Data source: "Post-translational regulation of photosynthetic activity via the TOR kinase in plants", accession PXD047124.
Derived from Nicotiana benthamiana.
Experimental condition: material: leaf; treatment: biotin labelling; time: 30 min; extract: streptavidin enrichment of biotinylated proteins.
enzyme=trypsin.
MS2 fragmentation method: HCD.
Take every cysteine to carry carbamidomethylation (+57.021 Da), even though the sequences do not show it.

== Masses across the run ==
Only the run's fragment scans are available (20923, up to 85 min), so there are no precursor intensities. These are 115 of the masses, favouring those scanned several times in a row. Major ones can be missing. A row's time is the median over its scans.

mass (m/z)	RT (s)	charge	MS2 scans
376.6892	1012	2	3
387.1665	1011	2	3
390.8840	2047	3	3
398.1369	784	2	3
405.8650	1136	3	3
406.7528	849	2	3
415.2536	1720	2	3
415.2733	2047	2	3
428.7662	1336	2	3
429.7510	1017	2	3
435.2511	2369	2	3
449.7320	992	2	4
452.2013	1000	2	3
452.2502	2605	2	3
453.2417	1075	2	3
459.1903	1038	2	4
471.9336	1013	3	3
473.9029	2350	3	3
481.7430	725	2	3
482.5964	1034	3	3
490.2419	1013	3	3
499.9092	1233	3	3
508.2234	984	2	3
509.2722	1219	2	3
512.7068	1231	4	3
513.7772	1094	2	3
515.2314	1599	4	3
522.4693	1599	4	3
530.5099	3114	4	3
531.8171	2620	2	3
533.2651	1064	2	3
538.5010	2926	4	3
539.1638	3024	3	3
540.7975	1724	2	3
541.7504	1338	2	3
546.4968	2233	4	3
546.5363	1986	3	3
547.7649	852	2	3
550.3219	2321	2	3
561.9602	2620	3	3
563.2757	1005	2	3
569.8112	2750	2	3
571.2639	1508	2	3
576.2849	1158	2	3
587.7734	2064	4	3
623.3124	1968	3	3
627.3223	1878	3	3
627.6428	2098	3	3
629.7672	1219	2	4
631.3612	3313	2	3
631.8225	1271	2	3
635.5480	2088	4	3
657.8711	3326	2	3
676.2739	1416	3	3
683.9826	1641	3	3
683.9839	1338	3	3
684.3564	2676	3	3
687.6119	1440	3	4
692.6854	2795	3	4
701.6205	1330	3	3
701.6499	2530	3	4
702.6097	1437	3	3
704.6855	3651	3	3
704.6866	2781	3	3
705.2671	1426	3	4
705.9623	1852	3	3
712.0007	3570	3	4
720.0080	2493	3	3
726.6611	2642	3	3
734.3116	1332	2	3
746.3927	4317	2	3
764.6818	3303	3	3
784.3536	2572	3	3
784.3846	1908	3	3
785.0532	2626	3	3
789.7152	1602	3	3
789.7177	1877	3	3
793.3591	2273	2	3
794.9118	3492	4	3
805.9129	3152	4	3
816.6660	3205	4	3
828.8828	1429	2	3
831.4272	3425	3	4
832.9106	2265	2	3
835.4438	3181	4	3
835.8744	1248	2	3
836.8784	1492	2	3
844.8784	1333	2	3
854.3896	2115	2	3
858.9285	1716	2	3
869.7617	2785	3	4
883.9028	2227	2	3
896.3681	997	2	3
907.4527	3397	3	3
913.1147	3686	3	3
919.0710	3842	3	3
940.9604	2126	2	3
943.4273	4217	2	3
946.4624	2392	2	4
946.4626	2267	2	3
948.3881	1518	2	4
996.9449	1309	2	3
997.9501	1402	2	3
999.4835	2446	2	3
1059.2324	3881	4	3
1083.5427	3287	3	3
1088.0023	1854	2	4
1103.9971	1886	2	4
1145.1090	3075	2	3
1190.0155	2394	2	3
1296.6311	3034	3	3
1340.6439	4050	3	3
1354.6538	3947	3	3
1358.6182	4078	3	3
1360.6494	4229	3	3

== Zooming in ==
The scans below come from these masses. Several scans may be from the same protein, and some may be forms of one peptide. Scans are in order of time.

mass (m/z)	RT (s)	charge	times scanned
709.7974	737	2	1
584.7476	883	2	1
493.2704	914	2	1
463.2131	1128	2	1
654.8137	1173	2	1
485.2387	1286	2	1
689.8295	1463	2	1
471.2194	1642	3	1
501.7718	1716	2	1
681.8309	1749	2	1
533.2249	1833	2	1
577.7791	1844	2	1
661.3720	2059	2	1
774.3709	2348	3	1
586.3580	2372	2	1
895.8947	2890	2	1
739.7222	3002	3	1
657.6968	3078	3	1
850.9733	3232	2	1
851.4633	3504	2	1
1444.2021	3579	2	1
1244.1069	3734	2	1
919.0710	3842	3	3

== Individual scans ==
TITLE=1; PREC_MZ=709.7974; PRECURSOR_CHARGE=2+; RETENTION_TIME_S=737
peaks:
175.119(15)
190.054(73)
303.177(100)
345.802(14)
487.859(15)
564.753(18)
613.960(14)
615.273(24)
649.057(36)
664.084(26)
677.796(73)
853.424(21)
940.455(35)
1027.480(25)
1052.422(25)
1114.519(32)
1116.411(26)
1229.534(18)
Matched peaks:
175.119 y1 +R
303.177 y2 +Q
853.424 y7
940.455 y8 +S
1027.480 y9 +S
1114.519 y10 +S
1229.534 y11 +D
615.273 y11^2
190.054 b1 +(+42.01)-M(+15.99)
1116.411 b10
1052.422 b10-64
677.796 parent-64^2
Putative peptide: (+42.01)-M(+15.99)DSSSSGYKDQR
Confidence: confident

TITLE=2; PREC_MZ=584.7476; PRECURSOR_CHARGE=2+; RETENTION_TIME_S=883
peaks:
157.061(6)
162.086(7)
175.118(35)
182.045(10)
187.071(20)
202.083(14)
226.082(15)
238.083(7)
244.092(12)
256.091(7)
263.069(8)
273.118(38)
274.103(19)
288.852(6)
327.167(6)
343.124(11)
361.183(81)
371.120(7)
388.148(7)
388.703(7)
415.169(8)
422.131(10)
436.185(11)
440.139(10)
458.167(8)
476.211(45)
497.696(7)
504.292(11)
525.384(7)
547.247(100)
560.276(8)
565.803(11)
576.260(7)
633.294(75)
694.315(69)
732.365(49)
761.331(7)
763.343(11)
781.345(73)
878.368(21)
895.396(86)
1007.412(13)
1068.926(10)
Matched peaks:
175.118 y1 +R
361.183 y3 +GE
476.211 y4 +D
547.247 y5 +A
694.315 y6 +F
781.345 y7 +S
895.396 y8 +N
274.103 b3 +SGE
388.148 b4 +N
763.343 y7-18
878.368 y8-17
1007.412 y9-17
256.091 b3-18
371.120 b4-17
187.071 int. GE
202.083 int. NS
226.082 int. EN-18
244.092 int. EN
Putative peptide: SGENSFADGER
Confidence: confident

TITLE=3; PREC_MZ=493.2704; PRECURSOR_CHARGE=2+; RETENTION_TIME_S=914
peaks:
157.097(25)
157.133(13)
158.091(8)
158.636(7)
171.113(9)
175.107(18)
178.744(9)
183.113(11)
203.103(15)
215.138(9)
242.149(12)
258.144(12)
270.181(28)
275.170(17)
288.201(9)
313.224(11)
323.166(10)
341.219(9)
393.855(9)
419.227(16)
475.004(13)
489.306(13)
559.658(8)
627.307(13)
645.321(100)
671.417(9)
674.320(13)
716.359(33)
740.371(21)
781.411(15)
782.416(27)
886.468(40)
Matched peaks:
275.170 y2 +QK
419.227 y4 +GS
645.321 y6 +PE
323.166 y6^2
716.359 y7 +A
886.468 y9 +GL
157.097 b2 +VG
270.181 b3 +L
341.219 b4 +A
258.144 y2-17
627.307 y6-18
313.224 a4
171.113 int. GL
242.149 int. GLA
Putative peptide: VGLAPEGSQK
Confidence: confident

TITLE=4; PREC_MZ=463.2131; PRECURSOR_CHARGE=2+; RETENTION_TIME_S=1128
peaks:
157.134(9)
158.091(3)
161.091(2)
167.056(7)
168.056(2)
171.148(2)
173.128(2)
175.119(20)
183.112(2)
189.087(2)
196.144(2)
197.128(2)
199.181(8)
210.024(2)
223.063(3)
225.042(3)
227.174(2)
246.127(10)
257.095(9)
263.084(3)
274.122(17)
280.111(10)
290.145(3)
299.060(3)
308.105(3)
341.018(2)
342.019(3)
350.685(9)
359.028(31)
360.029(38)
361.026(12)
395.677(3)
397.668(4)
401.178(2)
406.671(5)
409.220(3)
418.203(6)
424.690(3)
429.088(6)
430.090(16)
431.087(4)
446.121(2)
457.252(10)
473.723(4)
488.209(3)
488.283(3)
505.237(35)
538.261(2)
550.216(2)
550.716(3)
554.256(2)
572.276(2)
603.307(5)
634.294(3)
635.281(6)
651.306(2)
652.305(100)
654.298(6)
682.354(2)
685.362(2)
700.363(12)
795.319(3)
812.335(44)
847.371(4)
Matched peaks:
175.119 y1 +R
290.145 y2 +D
418.203 y3 +Q
505.237 y4 +S
652.305 y5 +F
812.335 y6 +C
406.671 y6^2
274.122 b2 +LC
158.091 y1-17
401.178 y3-17
488.209 y4-17
634.294 y5-18
635.281 y5-17
397.668 y6-18^2
246.127 a2
280.111 int. CF-28
308.105 int. CF
Putative peptide: LCFSQDR
Confidence: confident

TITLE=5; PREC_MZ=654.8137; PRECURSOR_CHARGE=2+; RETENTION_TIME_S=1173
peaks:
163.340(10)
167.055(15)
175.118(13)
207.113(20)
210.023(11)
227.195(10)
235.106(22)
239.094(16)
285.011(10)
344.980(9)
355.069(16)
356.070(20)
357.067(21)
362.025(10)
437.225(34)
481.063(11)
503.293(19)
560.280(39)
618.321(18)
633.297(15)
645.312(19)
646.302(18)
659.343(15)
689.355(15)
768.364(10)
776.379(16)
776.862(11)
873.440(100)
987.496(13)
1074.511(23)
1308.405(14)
Matched peaks:
175.118 y1 +R
503.293 y4 +TLN
618.321 y5 +D
689.355 y6 +A
776.379 y7 +S
873.440 y8 +P
437.225 y8^2
987.496 y9 +N
1074.511 y10 +S
235.106 b2 +FS
207.113 a2
646.302 parent-17^2
Putative peptide: FSSNPSADTLNR
Confidence: confident

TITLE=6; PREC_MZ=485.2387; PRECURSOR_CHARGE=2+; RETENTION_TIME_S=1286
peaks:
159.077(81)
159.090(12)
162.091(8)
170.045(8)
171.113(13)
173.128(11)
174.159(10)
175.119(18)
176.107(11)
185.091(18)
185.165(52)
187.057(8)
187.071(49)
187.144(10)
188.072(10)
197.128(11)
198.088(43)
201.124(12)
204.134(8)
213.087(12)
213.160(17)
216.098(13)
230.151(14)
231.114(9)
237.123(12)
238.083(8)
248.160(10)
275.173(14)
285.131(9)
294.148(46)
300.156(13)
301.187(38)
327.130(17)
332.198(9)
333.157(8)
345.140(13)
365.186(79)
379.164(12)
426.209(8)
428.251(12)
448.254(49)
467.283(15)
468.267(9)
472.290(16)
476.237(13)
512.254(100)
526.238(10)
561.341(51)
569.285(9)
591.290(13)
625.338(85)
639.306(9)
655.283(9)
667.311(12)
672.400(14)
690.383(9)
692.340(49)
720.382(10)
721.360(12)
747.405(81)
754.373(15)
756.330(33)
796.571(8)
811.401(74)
Matched peaks:
294.148 y2 +M(+15.99)K
365.186 y3 +A
512.254 y4 +F
625.338 y5 +L
754.373 y6 +E
811.401 y7 +G
159.077 b2 +GT
216.098 b3 +G
345.140 b4 +E
230.151 y2-64
301.187 y3-64
448.254 y4-64
561.341 y5-64
690.383 y6-64
747.405 y7-64
198.088 b3-18
327.130 b4-18
476.237 parent-18^2
300.156 int. GEL
332.198 int. LFA
Putative peptide: GTGELFAM(+15.99)K
Confidence: confident

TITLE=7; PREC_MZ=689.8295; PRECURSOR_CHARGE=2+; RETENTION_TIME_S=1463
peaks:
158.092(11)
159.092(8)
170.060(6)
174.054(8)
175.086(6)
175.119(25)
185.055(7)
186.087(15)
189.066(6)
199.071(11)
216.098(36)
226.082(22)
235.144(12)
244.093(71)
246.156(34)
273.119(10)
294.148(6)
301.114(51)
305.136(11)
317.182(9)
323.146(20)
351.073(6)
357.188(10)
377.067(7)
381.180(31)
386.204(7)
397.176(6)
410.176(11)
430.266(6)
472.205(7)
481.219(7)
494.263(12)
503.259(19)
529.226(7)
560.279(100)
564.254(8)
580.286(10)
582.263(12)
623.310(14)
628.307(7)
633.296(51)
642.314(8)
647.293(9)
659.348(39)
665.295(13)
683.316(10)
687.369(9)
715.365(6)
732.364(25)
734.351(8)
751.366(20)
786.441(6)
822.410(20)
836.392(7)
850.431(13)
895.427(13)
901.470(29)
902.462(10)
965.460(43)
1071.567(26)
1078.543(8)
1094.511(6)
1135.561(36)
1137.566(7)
Matched peaks:
294.148 y2 +M(+15.99)K
381.180 y3 +S
494.263 y4 +I
623.310 y5 +E
751.366 y6 +Q
850.431 y7 +V
965.460 y8 +D
1078.543 y9 +I
1135.561 y10 +G
244.093 b2 +NE
301.114 b3 +G
529.226 b5 +ID
317.182 y3-64
430.266 y4-64
687.369 y6-64
786.441 y7-64
1071.567 y10-64
226.082 b2-18
397.176 b4-17
216.098 a2
273.119 a3
472.205 int. DVQE
Putative peptide: NEGIDVQEISM(+15.99)K
Confidence: confident

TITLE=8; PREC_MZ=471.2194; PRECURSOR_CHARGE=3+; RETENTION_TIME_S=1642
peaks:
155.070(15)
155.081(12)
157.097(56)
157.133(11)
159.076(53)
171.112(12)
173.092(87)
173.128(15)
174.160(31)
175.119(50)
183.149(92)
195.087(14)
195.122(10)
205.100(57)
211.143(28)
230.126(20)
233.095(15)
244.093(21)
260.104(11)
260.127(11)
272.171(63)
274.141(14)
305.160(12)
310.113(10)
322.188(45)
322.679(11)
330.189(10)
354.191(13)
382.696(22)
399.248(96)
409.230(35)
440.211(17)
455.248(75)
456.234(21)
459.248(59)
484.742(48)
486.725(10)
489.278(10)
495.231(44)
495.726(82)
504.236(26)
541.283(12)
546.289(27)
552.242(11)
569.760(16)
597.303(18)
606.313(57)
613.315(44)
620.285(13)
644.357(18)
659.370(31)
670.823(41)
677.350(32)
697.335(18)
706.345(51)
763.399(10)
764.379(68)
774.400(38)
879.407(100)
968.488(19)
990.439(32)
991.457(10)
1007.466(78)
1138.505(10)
Matched peaks:
175.119 y1 +R
322.188 y2 +F
459.248 y3 +H
230.126 y3^2
606.313 y4 +F
677.350 y5 +A
764.379 y6 +S
382.696 y6^2
879.407 y7 +D
440.211 y7^2
1007.466 y8 +Q
504.236 y8^2
1138.505 y9 +M
569.760 y9^2
620.285 y10^2 +T
173.092 b2 +TA
274.141 b3 +T
305.160 y2-17
990.439 y8-17
495.231 y8-18^2
495.726 y8-17^2
155.081 b2-18
159.076 int. SA
205.100 int. TM-28
233.095 int. TM
244.093 int. QD
260.104 int. MQ
Putative peptide: TATMQDSAFHFR
Confidence: confident

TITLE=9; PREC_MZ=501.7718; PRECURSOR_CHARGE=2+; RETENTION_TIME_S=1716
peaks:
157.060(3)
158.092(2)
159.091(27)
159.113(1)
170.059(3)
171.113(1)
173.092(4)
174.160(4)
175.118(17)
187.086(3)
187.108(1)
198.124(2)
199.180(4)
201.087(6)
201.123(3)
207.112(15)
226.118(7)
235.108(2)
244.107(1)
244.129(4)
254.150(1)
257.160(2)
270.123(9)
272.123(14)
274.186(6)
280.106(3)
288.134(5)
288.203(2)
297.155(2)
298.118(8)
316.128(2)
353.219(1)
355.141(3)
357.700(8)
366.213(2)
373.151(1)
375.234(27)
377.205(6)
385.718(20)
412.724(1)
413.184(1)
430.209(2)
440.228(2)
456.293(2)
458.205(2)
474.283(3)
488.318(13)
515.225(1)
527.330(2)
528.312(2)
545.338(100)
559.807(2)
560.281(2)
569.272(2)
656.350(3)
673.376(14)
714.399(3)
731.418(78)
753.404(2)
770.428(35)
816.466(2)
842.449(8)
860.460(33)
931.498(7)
Matched peaks:
175.118 y1 +R
274.186 y2 +V
375.234 y3 +T
488.318 y4 +L
545.338 y5 +G
731.418 y6 +W
366.213 y6^2
860.460 y7 +E
931.498 y8 +A
272.123 b3 +AAE
458.205 b4 +W
515.225 b5 +G
158.092 y1-17
257.160 y2-17
527.330 y5-18
528.312 y5-17
357.700 y6-17^2
842.449 y7-18
244.129 a3
430.209 a4
171.113 int. GL
173.092 int. AE-28
201.087 int. AE
201.123 int. TV
244.107 int. WG
288.134 int. EW-28
298.118 int. EW-18
316.128 int. EW
355.141 int. EWG-18
373.151 int. EWG
159.091 imm. W
Putative peptide: AAEWGLTVR
Confidence: confident

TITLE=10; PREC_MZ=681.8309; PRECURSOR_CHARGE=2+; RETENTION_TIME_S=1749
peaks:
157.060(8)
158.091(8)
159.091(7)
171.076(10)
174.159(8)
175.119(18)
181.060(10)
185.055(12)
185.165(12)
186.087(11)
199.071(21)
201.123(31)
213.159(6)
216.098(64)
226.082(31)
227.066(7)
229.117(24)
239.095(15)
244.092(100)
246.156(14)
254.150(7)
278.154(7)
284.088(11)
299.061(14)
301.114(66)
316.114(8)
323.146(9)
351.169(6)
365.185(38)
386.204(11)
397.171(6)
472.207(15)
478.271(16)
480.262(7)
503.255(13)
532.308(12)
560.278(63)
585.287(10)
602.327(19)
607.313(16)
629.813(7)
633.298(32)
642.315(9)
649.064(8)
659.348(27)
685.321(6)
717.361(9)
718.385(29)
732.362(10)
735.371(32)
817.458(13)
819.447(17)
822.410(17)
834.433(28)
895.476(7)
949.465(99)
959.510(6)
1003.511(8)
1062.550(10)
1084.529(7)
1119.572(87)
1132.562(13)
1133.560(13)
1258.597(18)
Relative to scan 7, this peptide measures about 16.00 Da lighter. Shared peaks include that scan's b2 and b3. Moved by the same mass: that scan's y2 to 278.154, y3 to 365.185, y4 to 478.271, y5 to 607.313, y6 to 735.371.
Matched peaks:
278.154 y2 +MK
365.185 y3 +S
478.271 y4 +I
607.313 y5 +E
735.371 y6 +Q
834.433 y7 +V
949.465 y8 +D
1062.550 y9 +I
1119.572 y10 +G
244.092 b2 +NE
301.114 b3 +G
717.361 y6-18
226.082 b2-18
227.066 b2-17
284.088 b3-17
397.171 b4-17
216.098 a2
201.123 int. IS
229.117 int. ID
472.207 int. DVQE
Putative peptide: NEGIDVQEISMK
Confidence: confident

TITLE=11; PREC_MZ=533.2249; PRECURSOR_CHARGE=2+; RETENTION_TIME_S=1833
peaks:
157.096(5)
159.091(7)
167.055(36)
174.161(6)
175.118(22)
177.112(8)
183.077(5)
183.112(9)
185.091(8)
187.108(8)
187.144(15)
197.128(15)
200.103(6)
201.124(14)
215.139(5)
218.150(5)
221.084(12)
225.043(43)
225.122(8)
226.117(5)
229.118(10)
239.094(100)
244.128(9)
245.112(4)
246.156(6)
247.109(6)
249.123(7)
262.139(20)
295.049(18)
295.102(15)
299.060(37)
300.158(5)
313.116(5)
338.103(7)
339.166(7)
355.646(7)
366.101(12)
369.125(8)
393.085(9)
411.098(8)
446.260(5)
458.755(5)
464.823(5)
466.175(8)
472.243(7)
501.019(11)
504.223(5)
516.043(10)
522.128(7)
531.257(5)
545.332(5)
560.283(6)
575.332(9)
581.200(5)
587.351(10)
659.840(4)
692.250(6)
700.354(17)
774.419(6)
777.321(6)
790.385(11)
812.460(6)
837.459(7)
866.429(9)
Matched peaks: nothing assigned
Putative peptide: no reliable match

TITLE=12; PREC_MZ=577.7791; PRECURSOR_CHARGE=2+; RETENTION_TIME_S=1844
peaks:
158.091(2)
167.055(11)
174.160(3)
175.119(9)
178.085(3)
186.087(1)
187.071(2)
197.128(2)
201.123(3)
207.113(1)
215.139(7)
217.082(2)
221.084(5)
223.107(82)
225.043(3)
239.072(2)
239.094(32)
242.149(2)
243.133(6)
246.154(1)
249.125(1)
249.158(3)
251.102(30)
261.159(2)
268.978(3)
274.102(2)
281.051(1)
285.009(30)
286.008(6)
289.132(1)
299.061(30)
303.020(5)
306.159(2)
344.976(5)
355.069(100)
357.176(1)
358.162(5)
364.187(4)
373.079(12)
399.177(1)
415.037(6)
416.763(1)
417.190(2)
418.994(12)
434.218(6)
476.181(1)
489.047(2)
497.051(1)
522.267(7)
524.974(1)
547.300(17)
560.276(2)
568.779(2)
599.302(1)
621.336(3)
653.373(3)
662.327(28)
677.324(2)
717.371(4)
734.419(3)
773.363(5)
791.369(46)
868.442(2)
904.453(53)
Matched peaks:
175.119 y1 +R
306.159 y2 +M
434.218 y3 +Q
547.300 y4 +I
662.327 y5 +D
791.369 y6 +E
904.453 y7 +L
251.102 b2 +SY
364.187 b3 +L
158.091 y1-17
289.132 y2-17
417.190 y3-17
773.363 y6-18
223.107 a2
215.139 int. LE-28
242.149 int. IQ
243.133 int. LE
357.176 int. DIQ
358.162 int. LED
Putative peptide: SYLEDIQMR
Confidence: confident

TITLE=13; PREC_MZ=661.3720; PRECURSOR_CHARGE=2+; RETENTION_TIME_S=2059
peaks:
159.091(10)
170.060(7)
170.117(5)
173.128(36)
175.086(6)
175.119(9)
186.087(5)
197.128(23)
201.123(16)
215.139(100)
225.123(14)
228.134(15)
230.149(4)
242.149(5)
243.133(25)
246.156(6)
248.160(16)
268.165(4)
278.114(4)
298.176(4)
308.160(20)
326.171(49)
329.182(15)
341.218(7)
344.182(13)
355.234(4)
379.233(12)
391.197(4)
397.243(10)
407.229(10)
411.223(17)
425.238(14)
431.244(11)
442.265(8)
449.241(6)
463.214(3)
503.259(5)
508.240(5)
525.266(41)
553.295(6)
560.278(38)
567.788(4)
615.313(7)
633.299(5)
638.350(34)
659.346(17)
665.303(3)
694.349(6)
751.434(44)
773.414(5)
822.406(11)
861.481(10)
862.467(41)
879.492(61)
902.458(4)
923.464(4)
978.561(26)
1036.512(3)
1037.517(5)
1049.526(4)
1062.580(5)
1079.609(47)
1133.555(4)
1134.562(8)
Matched peaks:
248.160 y2 +TK
411.223 y3 +Y
525.266 y4 +N
638.350 y5 +I
751.434 y6 +L
879.492 y7 +Q
978.561 y8 +V
1079.609 y9 +T
243.133 b2 +EI
344.182 b3 +T
230.149 y2-18
508.240 y4-17
861.481 y7-18
862.467 y7-17
431.244 y7-18^2
1062.580 y9-17
225.123 b2-18
326.171 b3-18
425.238 b4-18
553.295 b5-18
215.139 a2
173.128 int. TV-28
201.123 int. TV
228.134 int. VQ
242.149 int. QL
278.114 int. NY
329.182 int. TVQ
341.218 int. VQL
355.234 int. QLI
391.197 int. INY
442.265 int. ITVQ
Putative peptide: EITVQLINYTK
Confidence: confident

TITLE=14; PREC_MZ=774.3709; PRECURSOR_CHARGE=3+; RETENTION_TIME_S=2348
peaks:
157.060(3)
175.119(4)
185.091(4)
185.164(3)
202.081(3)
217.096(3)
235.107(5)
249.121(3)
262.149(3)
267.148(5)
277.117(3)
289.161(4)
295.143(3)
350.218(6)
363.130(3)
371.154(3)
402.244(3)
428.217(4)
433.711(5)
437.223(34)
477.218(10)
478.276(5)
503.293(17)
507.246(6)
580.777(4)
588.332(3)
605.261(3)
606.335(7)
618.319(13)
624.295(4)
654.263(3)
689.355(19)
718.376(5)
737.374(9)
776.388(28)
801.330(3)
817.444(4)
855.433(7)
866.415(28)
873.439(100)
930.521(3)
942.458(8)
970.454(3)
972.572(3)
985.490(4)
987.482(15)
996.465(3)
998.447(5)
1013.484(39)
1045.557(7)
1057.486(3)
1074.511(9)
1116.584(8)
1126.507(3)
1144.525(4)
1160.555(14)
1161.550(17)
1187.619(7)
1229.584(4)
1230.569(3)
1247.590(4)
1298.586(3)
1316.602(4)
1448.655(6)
Compared with scan 5, this peptide measures about 1012.48 Da heavier. Shared peaks include scan 5's y4, y5, y6, y7, y8, y8^2, y9 and y10. Moved by the same mass: scan 5's b2 to 1247.590 (b10 here).
Matched peaks:
175.119 y1 +R
289.161 y2 +N
402.244 y3 +L
503.293 y4 +T
618.319 y5 +D
689.355 y6 +A
776.388 y7 +S
873.439 y8 +P
437.223 y8^2
987.482 y9 +N
1074.511 y10 +S
1161.550 y11 +S
350.218 b3 +VLH
478.276 b4 +Q
606.335 b5 +Q
737.374 b6 +M
866.415 b7 +E
433.711 b7^2
1013.484 b8 +F
507.246 b8^2
1160.555 b9 +F
580.777 b9^2
1247.590 b10 +S
624.295 b10^2
1448.655 b12 +SN
855.433 y8-18
428.217 y8-18^2
970.454 y9-17
1057.486 y10-17
1144.525 y11-17
996.465 b8-17
1229.584 b10-18
1230.569 b10-17
1316.602 b11-18
185.164 a2
985.490 a8
185.091 int. PS
202.081 int. SN
217.096 int. FS-18
235.107 int. FS
249.121 int. EF-28
267.148 int. FF-28
277.117 int. EF
295.143 int. FF
371.154 int. PSAD
Putative peptide: VLHQQMEFFSSNPSADTLNR
Confidence: confident

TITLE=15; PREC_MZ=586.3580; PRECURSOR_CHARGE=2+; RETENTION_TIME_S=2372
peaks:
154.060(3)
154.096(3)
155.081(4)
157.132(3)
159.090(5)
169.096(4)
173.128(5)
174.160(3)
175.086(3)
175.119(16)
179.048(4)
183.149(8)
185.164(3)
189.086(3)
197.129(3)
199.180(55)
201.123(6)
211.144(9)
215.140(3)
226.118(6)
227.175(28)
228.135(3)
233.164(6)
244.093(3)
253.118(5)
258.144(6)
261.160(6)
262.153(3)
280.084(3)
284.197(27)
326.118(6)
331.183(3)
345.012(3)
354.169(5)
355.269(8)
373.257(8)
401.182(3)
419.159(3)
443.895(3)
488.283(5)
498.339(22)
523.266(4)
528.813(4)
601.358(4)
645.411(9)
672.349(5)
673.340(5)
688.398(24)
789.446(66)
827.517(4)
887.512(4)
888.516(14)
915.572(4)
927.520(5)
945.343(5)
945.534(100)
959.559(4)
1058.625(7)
Matched peaks:
175.119 y1 +R
373.257 y3 +VV
488.283 y4 +D
688.398 y6 +SL
789.446 y7 +T
888.516 y8 +V
945.534 y9 +G
1058.625 y10 +L
227.175 b2 +LL
284.197 b3 +G
927.520 y9-18
199.180 a2
173.128 int. VT-28
189.086 int. TS
201.123 int. VT
258.144 int. GVT
Putative peptide: LLGVTSLDVVR
Confidence: confident

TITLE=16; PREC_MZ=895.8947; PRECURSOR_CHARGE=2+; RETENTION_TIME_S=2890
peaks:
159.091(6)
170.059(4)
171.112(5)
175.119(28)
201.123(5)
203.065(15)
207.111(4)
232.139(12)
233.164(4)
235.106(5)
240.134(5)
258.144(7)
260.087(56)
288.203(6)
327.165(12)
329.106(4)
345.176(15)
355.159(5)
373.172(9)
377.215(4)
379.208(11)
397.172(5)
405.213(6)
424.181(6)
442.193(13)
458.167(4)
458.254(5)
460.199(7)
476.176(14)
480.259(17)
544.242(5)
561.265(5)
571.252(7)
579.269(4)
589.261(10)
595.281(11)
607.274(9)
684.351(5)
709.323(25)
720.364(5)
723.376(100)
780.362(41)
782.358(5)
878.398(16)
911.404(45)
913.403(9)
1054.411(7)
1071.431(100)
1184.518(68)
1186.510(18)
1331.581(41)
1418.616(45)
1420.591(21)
Matched peaks:
175.119 y1 +R
232.139 y2 +G
379.208 y3 +F
480.259 y4 +T
595.281 y5 +D
709.323 y6 +N
780.362 y7 +A
911.404 y8 +M
1071.431 y9 +C
1184.518 y10 +L
1331.581 y11 +F
1418.616 y12 +S
203.065 b2 +SD
260.087 b3 +G
373.172 b4 +L
460.199 b5 +S
607.274 b6 +F
720.364 b7 +L
1054.411 y9-17
355.159 b4-18
442.193 b5-18
589.261 b6-18
345.176 a4
171.112 int. GL
201.123 int. LS
207.111 int. SF-28
235.106 int. SF
240.134 int. GLS-18
258.144 int. GLS
405.213 int. GLSF
Putative peptide: SDGLSFLCMANDTFGR
Confidence: confident

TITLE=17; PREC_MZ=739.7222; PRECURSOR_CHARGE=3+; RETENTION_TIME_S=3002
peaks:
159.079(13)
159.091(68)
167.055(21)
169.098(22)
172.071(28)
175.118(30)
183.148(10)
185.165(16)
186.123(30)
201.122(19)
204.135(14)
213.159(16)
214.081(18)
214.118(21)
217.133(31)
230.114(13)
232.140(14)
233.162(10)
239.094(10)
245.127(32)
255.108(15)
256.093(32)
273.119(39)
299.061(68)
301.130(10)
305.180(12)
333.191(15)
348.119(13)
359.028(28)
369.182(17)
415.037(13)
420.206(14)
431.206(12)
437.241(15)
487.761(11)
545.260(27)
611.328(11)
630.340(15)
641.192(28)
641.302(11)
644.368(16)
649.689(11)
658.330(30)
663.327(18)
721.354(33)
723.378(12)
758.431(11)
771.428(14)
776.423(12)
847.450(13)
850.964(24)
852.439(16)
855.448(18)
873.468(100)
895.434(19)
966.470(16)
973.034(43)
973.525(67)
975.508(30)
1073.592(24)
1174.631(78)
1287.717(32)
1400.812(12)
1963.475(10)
Matched peaks:
204.135 y2 +GK
305.180 y3 +T
420.206 y4 +D
663.327 y6 +KD
776.423 y7 +I
873.468 y8 +P
437.241 y8^2
487.761 y9^2 +T
1073.592 y10 +V
1174.631 y11 +T
1287.717 y12 +L
644.368 y12^2
1400.812 y13 +L
850.964 y15^2 +WN
973.034 y17^2 +PF
172.071 b2 +NG
273.119 b3 +T
186.123 y2-18
855.448 y8-18
255.108 b3-18
256.093 b3-17
245.127 a3
201.122 int. TV
301.130 int. WN
431.206 int. PFW
159.091 imm. W
Putative peptide: NGTPFWNLLTVTPIKDDTGK
Confidence: confident

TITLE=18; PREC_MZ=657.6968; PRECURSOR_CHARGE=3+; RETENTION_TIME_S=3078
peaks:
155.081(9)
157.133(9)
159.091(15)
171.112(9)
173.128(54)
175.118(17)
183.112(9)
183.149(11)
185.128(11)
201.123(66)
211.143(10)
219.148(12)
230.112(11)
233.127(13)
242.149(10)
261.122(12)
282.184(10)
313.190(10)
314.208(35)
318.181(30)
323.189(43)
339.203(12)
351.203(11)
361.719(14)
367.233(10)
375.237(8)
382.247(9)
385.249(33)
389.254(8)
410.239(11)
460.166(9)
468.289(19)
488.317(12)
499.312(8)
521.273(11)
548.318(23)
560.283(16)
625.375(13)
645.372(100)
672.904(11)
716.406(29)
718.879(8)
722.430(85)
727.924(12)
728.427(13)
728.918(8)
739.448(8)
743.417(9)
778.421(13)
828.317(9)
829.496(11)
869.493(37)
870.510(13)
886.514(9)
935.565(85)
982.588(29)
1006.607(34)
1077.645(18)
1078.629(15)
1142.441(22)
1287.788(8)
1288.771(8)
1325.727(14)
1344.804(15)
Matched peaks:
175.118 y1 +R
375.237 y3 +TV
488.317 y4 +L
625.375 y5 +H
313.190 y5^2
722.430 y6 +P
361.719 y6^2
869.493 y7 +F
982.588 y8 +L
1325.727 y11 +DDI
171.112 b2 +IG
318.181 b3 +F
1077.645 y9-18
1078.629 y9-17
718.879 y12-17^2
314.208 int. LTV
460.166 int. TQDD
548.318 int. PHLTV
Putative peptide: IGFVTQDDILFPHLTVR
Confidence: confident

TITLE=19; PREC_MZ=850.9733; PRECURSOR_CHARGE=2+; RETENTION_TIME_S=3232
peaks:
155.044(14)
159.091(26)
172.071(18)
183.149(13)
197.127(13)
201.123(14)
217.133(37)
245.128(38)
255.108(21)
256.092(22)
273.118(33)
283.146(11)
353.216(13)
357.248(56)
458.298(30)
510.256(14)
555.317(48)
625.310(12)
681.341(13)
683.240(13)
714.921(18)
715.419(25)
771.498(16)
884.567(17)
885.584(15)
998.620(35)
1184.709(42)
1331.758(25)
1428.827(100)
Compared with scan 17, the neutral mass is about 516.21 Da lighter. Recurring here: that scan's b2 and b3. Moved by the same mass, divided by the ion's charge: that scan's y8 to 357.248 (y3 here), y12 to 771.498 (y7 here), y17^2 to 714.921 (y12^2 here).
Matched peaks:
357.248 y3 +PIK
458.298 y4 +T
771.498 y7 +LTV
884.567 y8 +L
998.620 y9 +N
1184.709 y10 +W
1331.758 y11 +F
1428.827 y12 +P
714.921 y12^2
172.071 b2 +NG
273.118 b3 +T
155.044 b2-17
255.108 b3-18
256.092 b3-17
245.128 a3
201.123 int. TV
159.091 imm. W
715.419 y12^2 M+1
Putative peptide: NGTPFWNLLTVTPIK
Confidence: confident

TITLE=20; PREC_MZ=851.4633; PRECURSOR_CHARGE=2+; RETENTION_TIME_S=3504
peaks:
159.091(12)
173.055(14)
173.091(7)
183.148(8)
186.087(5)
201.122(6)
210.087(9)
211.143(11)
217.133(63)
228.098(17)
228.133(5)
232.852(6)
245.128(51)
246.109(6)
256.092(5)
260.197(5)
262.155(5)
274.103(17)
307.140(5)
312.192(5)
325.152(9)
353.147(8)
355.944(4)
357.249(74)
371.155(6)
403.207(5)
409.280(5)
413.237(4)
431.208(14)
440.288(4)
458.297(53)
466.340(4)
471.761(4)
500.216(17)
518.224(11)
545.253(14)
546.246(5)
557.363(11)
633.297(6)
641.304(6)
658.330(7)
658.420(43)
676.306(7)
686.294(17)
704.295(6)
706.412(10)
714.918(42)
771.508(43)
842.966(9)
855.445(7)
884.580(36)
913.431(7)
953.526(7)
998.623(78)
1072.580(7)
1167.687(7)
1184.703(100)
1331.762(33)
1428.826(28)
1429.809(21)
Relative to scan 19, the neutral mass is about 0.98 Da heavier. The peaks in common include scan 19's y3, y4, y8, y9, y10, y11, y12 and y12^2. Shifted by that mass: that scan's b2 to 173.055, b3 to 274.103.
Matched peaks:
260.197 y2 +IK
357.249 y3 +P
458.297 y4 +T
557.363 y5 +V
658.420 y6 +T
884.580 y8 +LL
998.623 y9 +N
1184.703 y10 +W
1331.762 y11 +F
1428.826 y12 +P
714.918 y12^2
173.055 b2 +N(+0.98)G
274.103 b3 +T
371.155 b4 +P
518.224 b5 +F
704.295 b6 +W
440.288 y4-18
1167.687 y10-17
256.092 b3-18
353.147 b4-18
500.216 b5-18
686.294 b6-18
913.431 b8-18
246.109 a3
676.306 a6
183.148 int. PI-28
201.122 int. TV
211.143 int. PI
217.133 int. PF-28
228.133 int. NL
245.128 int. PF
312.192 int. TPI
431.208 int. PFW
545.253 int. PFWN
658.330 int. PFWNL
159.091 imm. W
Putative peptide: N(+0.98)GTPFWNLLTVTPIK
Confidence: confident

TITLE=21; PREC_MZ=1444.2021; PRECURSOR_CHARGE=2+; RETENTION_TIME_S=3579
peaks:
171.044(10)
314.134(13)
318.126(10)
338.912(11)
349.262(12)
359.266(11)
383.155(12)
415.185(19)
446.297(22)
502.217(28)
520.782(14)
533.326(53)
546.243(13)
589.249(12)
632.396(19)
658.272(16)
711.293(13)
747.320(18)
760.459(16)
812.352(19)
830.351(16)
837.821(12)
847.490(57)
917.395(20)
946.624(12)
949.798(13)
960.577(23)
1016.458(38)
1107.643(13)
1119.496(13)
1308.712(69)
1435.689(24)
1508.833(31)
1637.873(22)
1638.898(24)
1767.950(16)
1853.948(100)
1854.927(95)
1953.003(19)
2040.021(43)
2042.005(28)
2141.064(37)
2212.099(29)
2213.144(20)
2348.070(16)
Matched peaks:
359.266 y3 +LVK
446.297 y4 +S
533.326 y5 +S
632.396 y6 +V
760.459 y7 +Q
847.490 y8 +S
960.577 y9 +I
1107.643 y10 +F
1308.712 y12 +SN
1508.833 y14 +SI
1637.873 y15 +E
1853.948 y17 +SE
1953.003 y18 +V
2040.021 y19 +S
2141.064 y20 +T
2212.099 y21 +A
502.217 b5
589.249 b6 +S
747.320 b8 +SA
383.155 b4-18
658.272 b7-18
830.351 b9-18
917.395 b10-18
1016.458 b11-18
1435.689 parent-17^2
314.134 int. PSE
415.185 int. PSET
Putative peptide: SPSETSSATSVSEESISNFISQVSSLVK
Confidence: likely

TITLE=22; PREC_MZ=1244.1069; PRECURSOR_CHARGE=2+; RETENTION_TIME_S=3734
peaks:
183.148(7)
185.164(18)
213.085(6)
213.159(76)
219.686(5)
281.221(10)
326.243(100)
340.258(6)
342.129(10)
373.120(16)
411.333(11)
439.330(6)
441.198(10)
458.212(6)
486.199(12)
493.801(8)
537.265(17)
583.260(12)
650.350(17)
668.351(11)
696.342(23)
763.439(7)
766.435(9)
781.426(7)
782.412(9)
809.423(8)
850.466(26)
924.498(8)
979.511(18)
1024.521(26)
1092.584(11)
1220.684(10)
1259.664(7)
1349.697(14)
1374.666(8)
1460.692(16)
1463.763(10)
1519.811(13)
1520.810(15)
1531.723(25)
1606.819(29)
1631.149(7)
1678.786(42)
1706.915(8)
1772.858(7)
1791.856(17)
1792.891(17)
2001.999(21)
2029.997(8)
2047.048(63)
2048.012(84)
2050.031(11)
Matched peaks:
782.412 y6
1024.521 y8 +LE
1460.692 y12
1531.723 y13 +A
1678.786 y14 +F
1791.856 y15 +I
2001.999 y17 +PI
486.199 b4
583.260 b5 +P
696.342 b6 +I
809.423 b7 +I
183.148 a2
781.426 a7
Putative peptide: LPDCPIIFASDSFLELTEYTR
Confidence: probable

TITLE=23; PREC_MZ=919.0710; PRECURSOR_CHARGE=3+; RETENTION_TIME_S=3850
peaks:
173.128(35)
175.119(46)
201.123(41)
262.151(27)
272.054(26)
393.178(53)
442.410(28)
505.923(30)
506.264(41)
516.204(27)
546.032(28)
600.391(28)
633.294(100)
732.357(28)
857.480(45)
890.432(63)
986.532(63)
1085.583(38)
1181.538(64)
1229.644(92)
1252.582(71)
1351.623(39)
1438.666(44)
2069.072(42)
Matched peaks: nothing assigned
Putative peptide: unassigned

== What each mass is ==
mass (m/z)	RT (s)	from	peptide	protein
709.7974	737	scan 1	(+42.01)-M(+15.99)DSSSSGYKDQR	Phototropin-2-like isoform X1 (A0AC58TBF2)
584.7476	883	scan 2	SGENSFADGER	Phototropin-2-like isoform X1 (A0AC58TBF2)
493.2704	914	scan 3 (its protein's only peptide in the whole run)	VGLAPEGSQK	Methyltransferase (A0A1U7VS68) (rests on one peptide)
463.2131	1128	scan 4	LCFSQDR	Vesicle-associated membrane protein 714 isoform X1 (A0A1U7XR09)
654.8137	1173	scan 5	FSSNPSADTLNR	Vesicle-associated membrane protein 714 isoform X1 (A0A1U7XR09)
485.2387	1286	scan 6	GTGELFAM(+15.99)K	Phototropin-2-like isoform X1 (A0AC58TBF2)
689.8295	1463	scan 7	NEGIDVQEISM(+15.99)K	Phototropin-2-like isoform X1 (A0AC58TBF2)
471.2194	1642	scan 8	TATMQDSAFHFR	Vesicle-associated membrane protein 714 isoform X1 (A0A1U7XR09)
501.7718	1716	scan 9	AAEWGLTVR	Phototropin-2-like isoform X1 (A0AC58TBF2)
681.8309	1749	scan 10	NEGIDVQEISMK	Phototropin-2-like isoform X1 (A0AC58TBF2)
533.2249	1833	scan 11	not assigned	-
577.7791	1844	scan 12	SYLEDIQMR	Vesicle-associated membrane protein 714 isoform X1 (A0A1U7XR09)
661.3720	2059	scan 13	EITVQLINYTK	Phototropin-2-like isoform X1 (A0AC58TBF2)
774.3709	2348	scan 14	VLHQQMEFFSSNPSADTLNR	Vesicle-associated membrane protein 714 isoform X1 (A0A1U7XR09)
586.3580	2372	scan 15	LLGVTSLDVVR	malate dehydrogenase (A0A1U7WX30)
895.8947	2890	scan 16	SDGLSFLCMANDTFGR	Vesicle-associated membrane protein 714 isoform X1 (A0A1U7XR09)
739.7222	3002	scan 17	NGTPFWNLLTVTPIKDDTGK	Phototropin-2-like isoform X1 (A0AC58TBF2)
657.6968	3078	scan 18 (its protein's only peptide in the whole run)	IGFVTQDDILFPHLTVR	ABC transporter G family member 22-like isoform X1 (A0A1U7YDB4) (rests on one peptide)
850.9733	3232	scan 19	NGTPFWNLLTVTPIK	Phototropin-2-like isoform X1 (A0AC58TBF2)
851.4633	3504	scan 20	N(+0.98)GTPFWNLLTVTPIK	Phototropin-2-like isoform X1 (A0AC58TBF2)
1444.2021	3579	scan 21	SPSETSSATSVSEESISNFISQVSSLVK (uncertain)	-
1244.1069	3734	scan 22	LPDCPIIFASDSFLELTEYTR	Phototropin-2-like isoform X1 (A0AC58TBF2)
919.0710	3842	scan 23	not assigned	-

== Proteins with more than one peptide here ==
- Scans 1, 2, 6, 7, 9, 10, 13, 17, 19, 20 and 22: 9 peptides of Phototropin-2-like isoform X1 (LOC107764484, A0AC58TBF2, Nicotiana tabacum). These scans cover residues 1-12, 34-45, 92-100, 114-124, 238-257, 451-471, 504-514 and 651-659 of its 986 residues.
- Scans 4, 5, 8, 12, 14 and 16: 6 peptides of Vesicle-associated membrane protein 714 isoform X1 (LOC104237012, A0A1U7XR09, Nicotiana sylvestris). These scans cover residues 44-50, 58-73, 78-86, 110-129 and 162-173 of its 220 residues.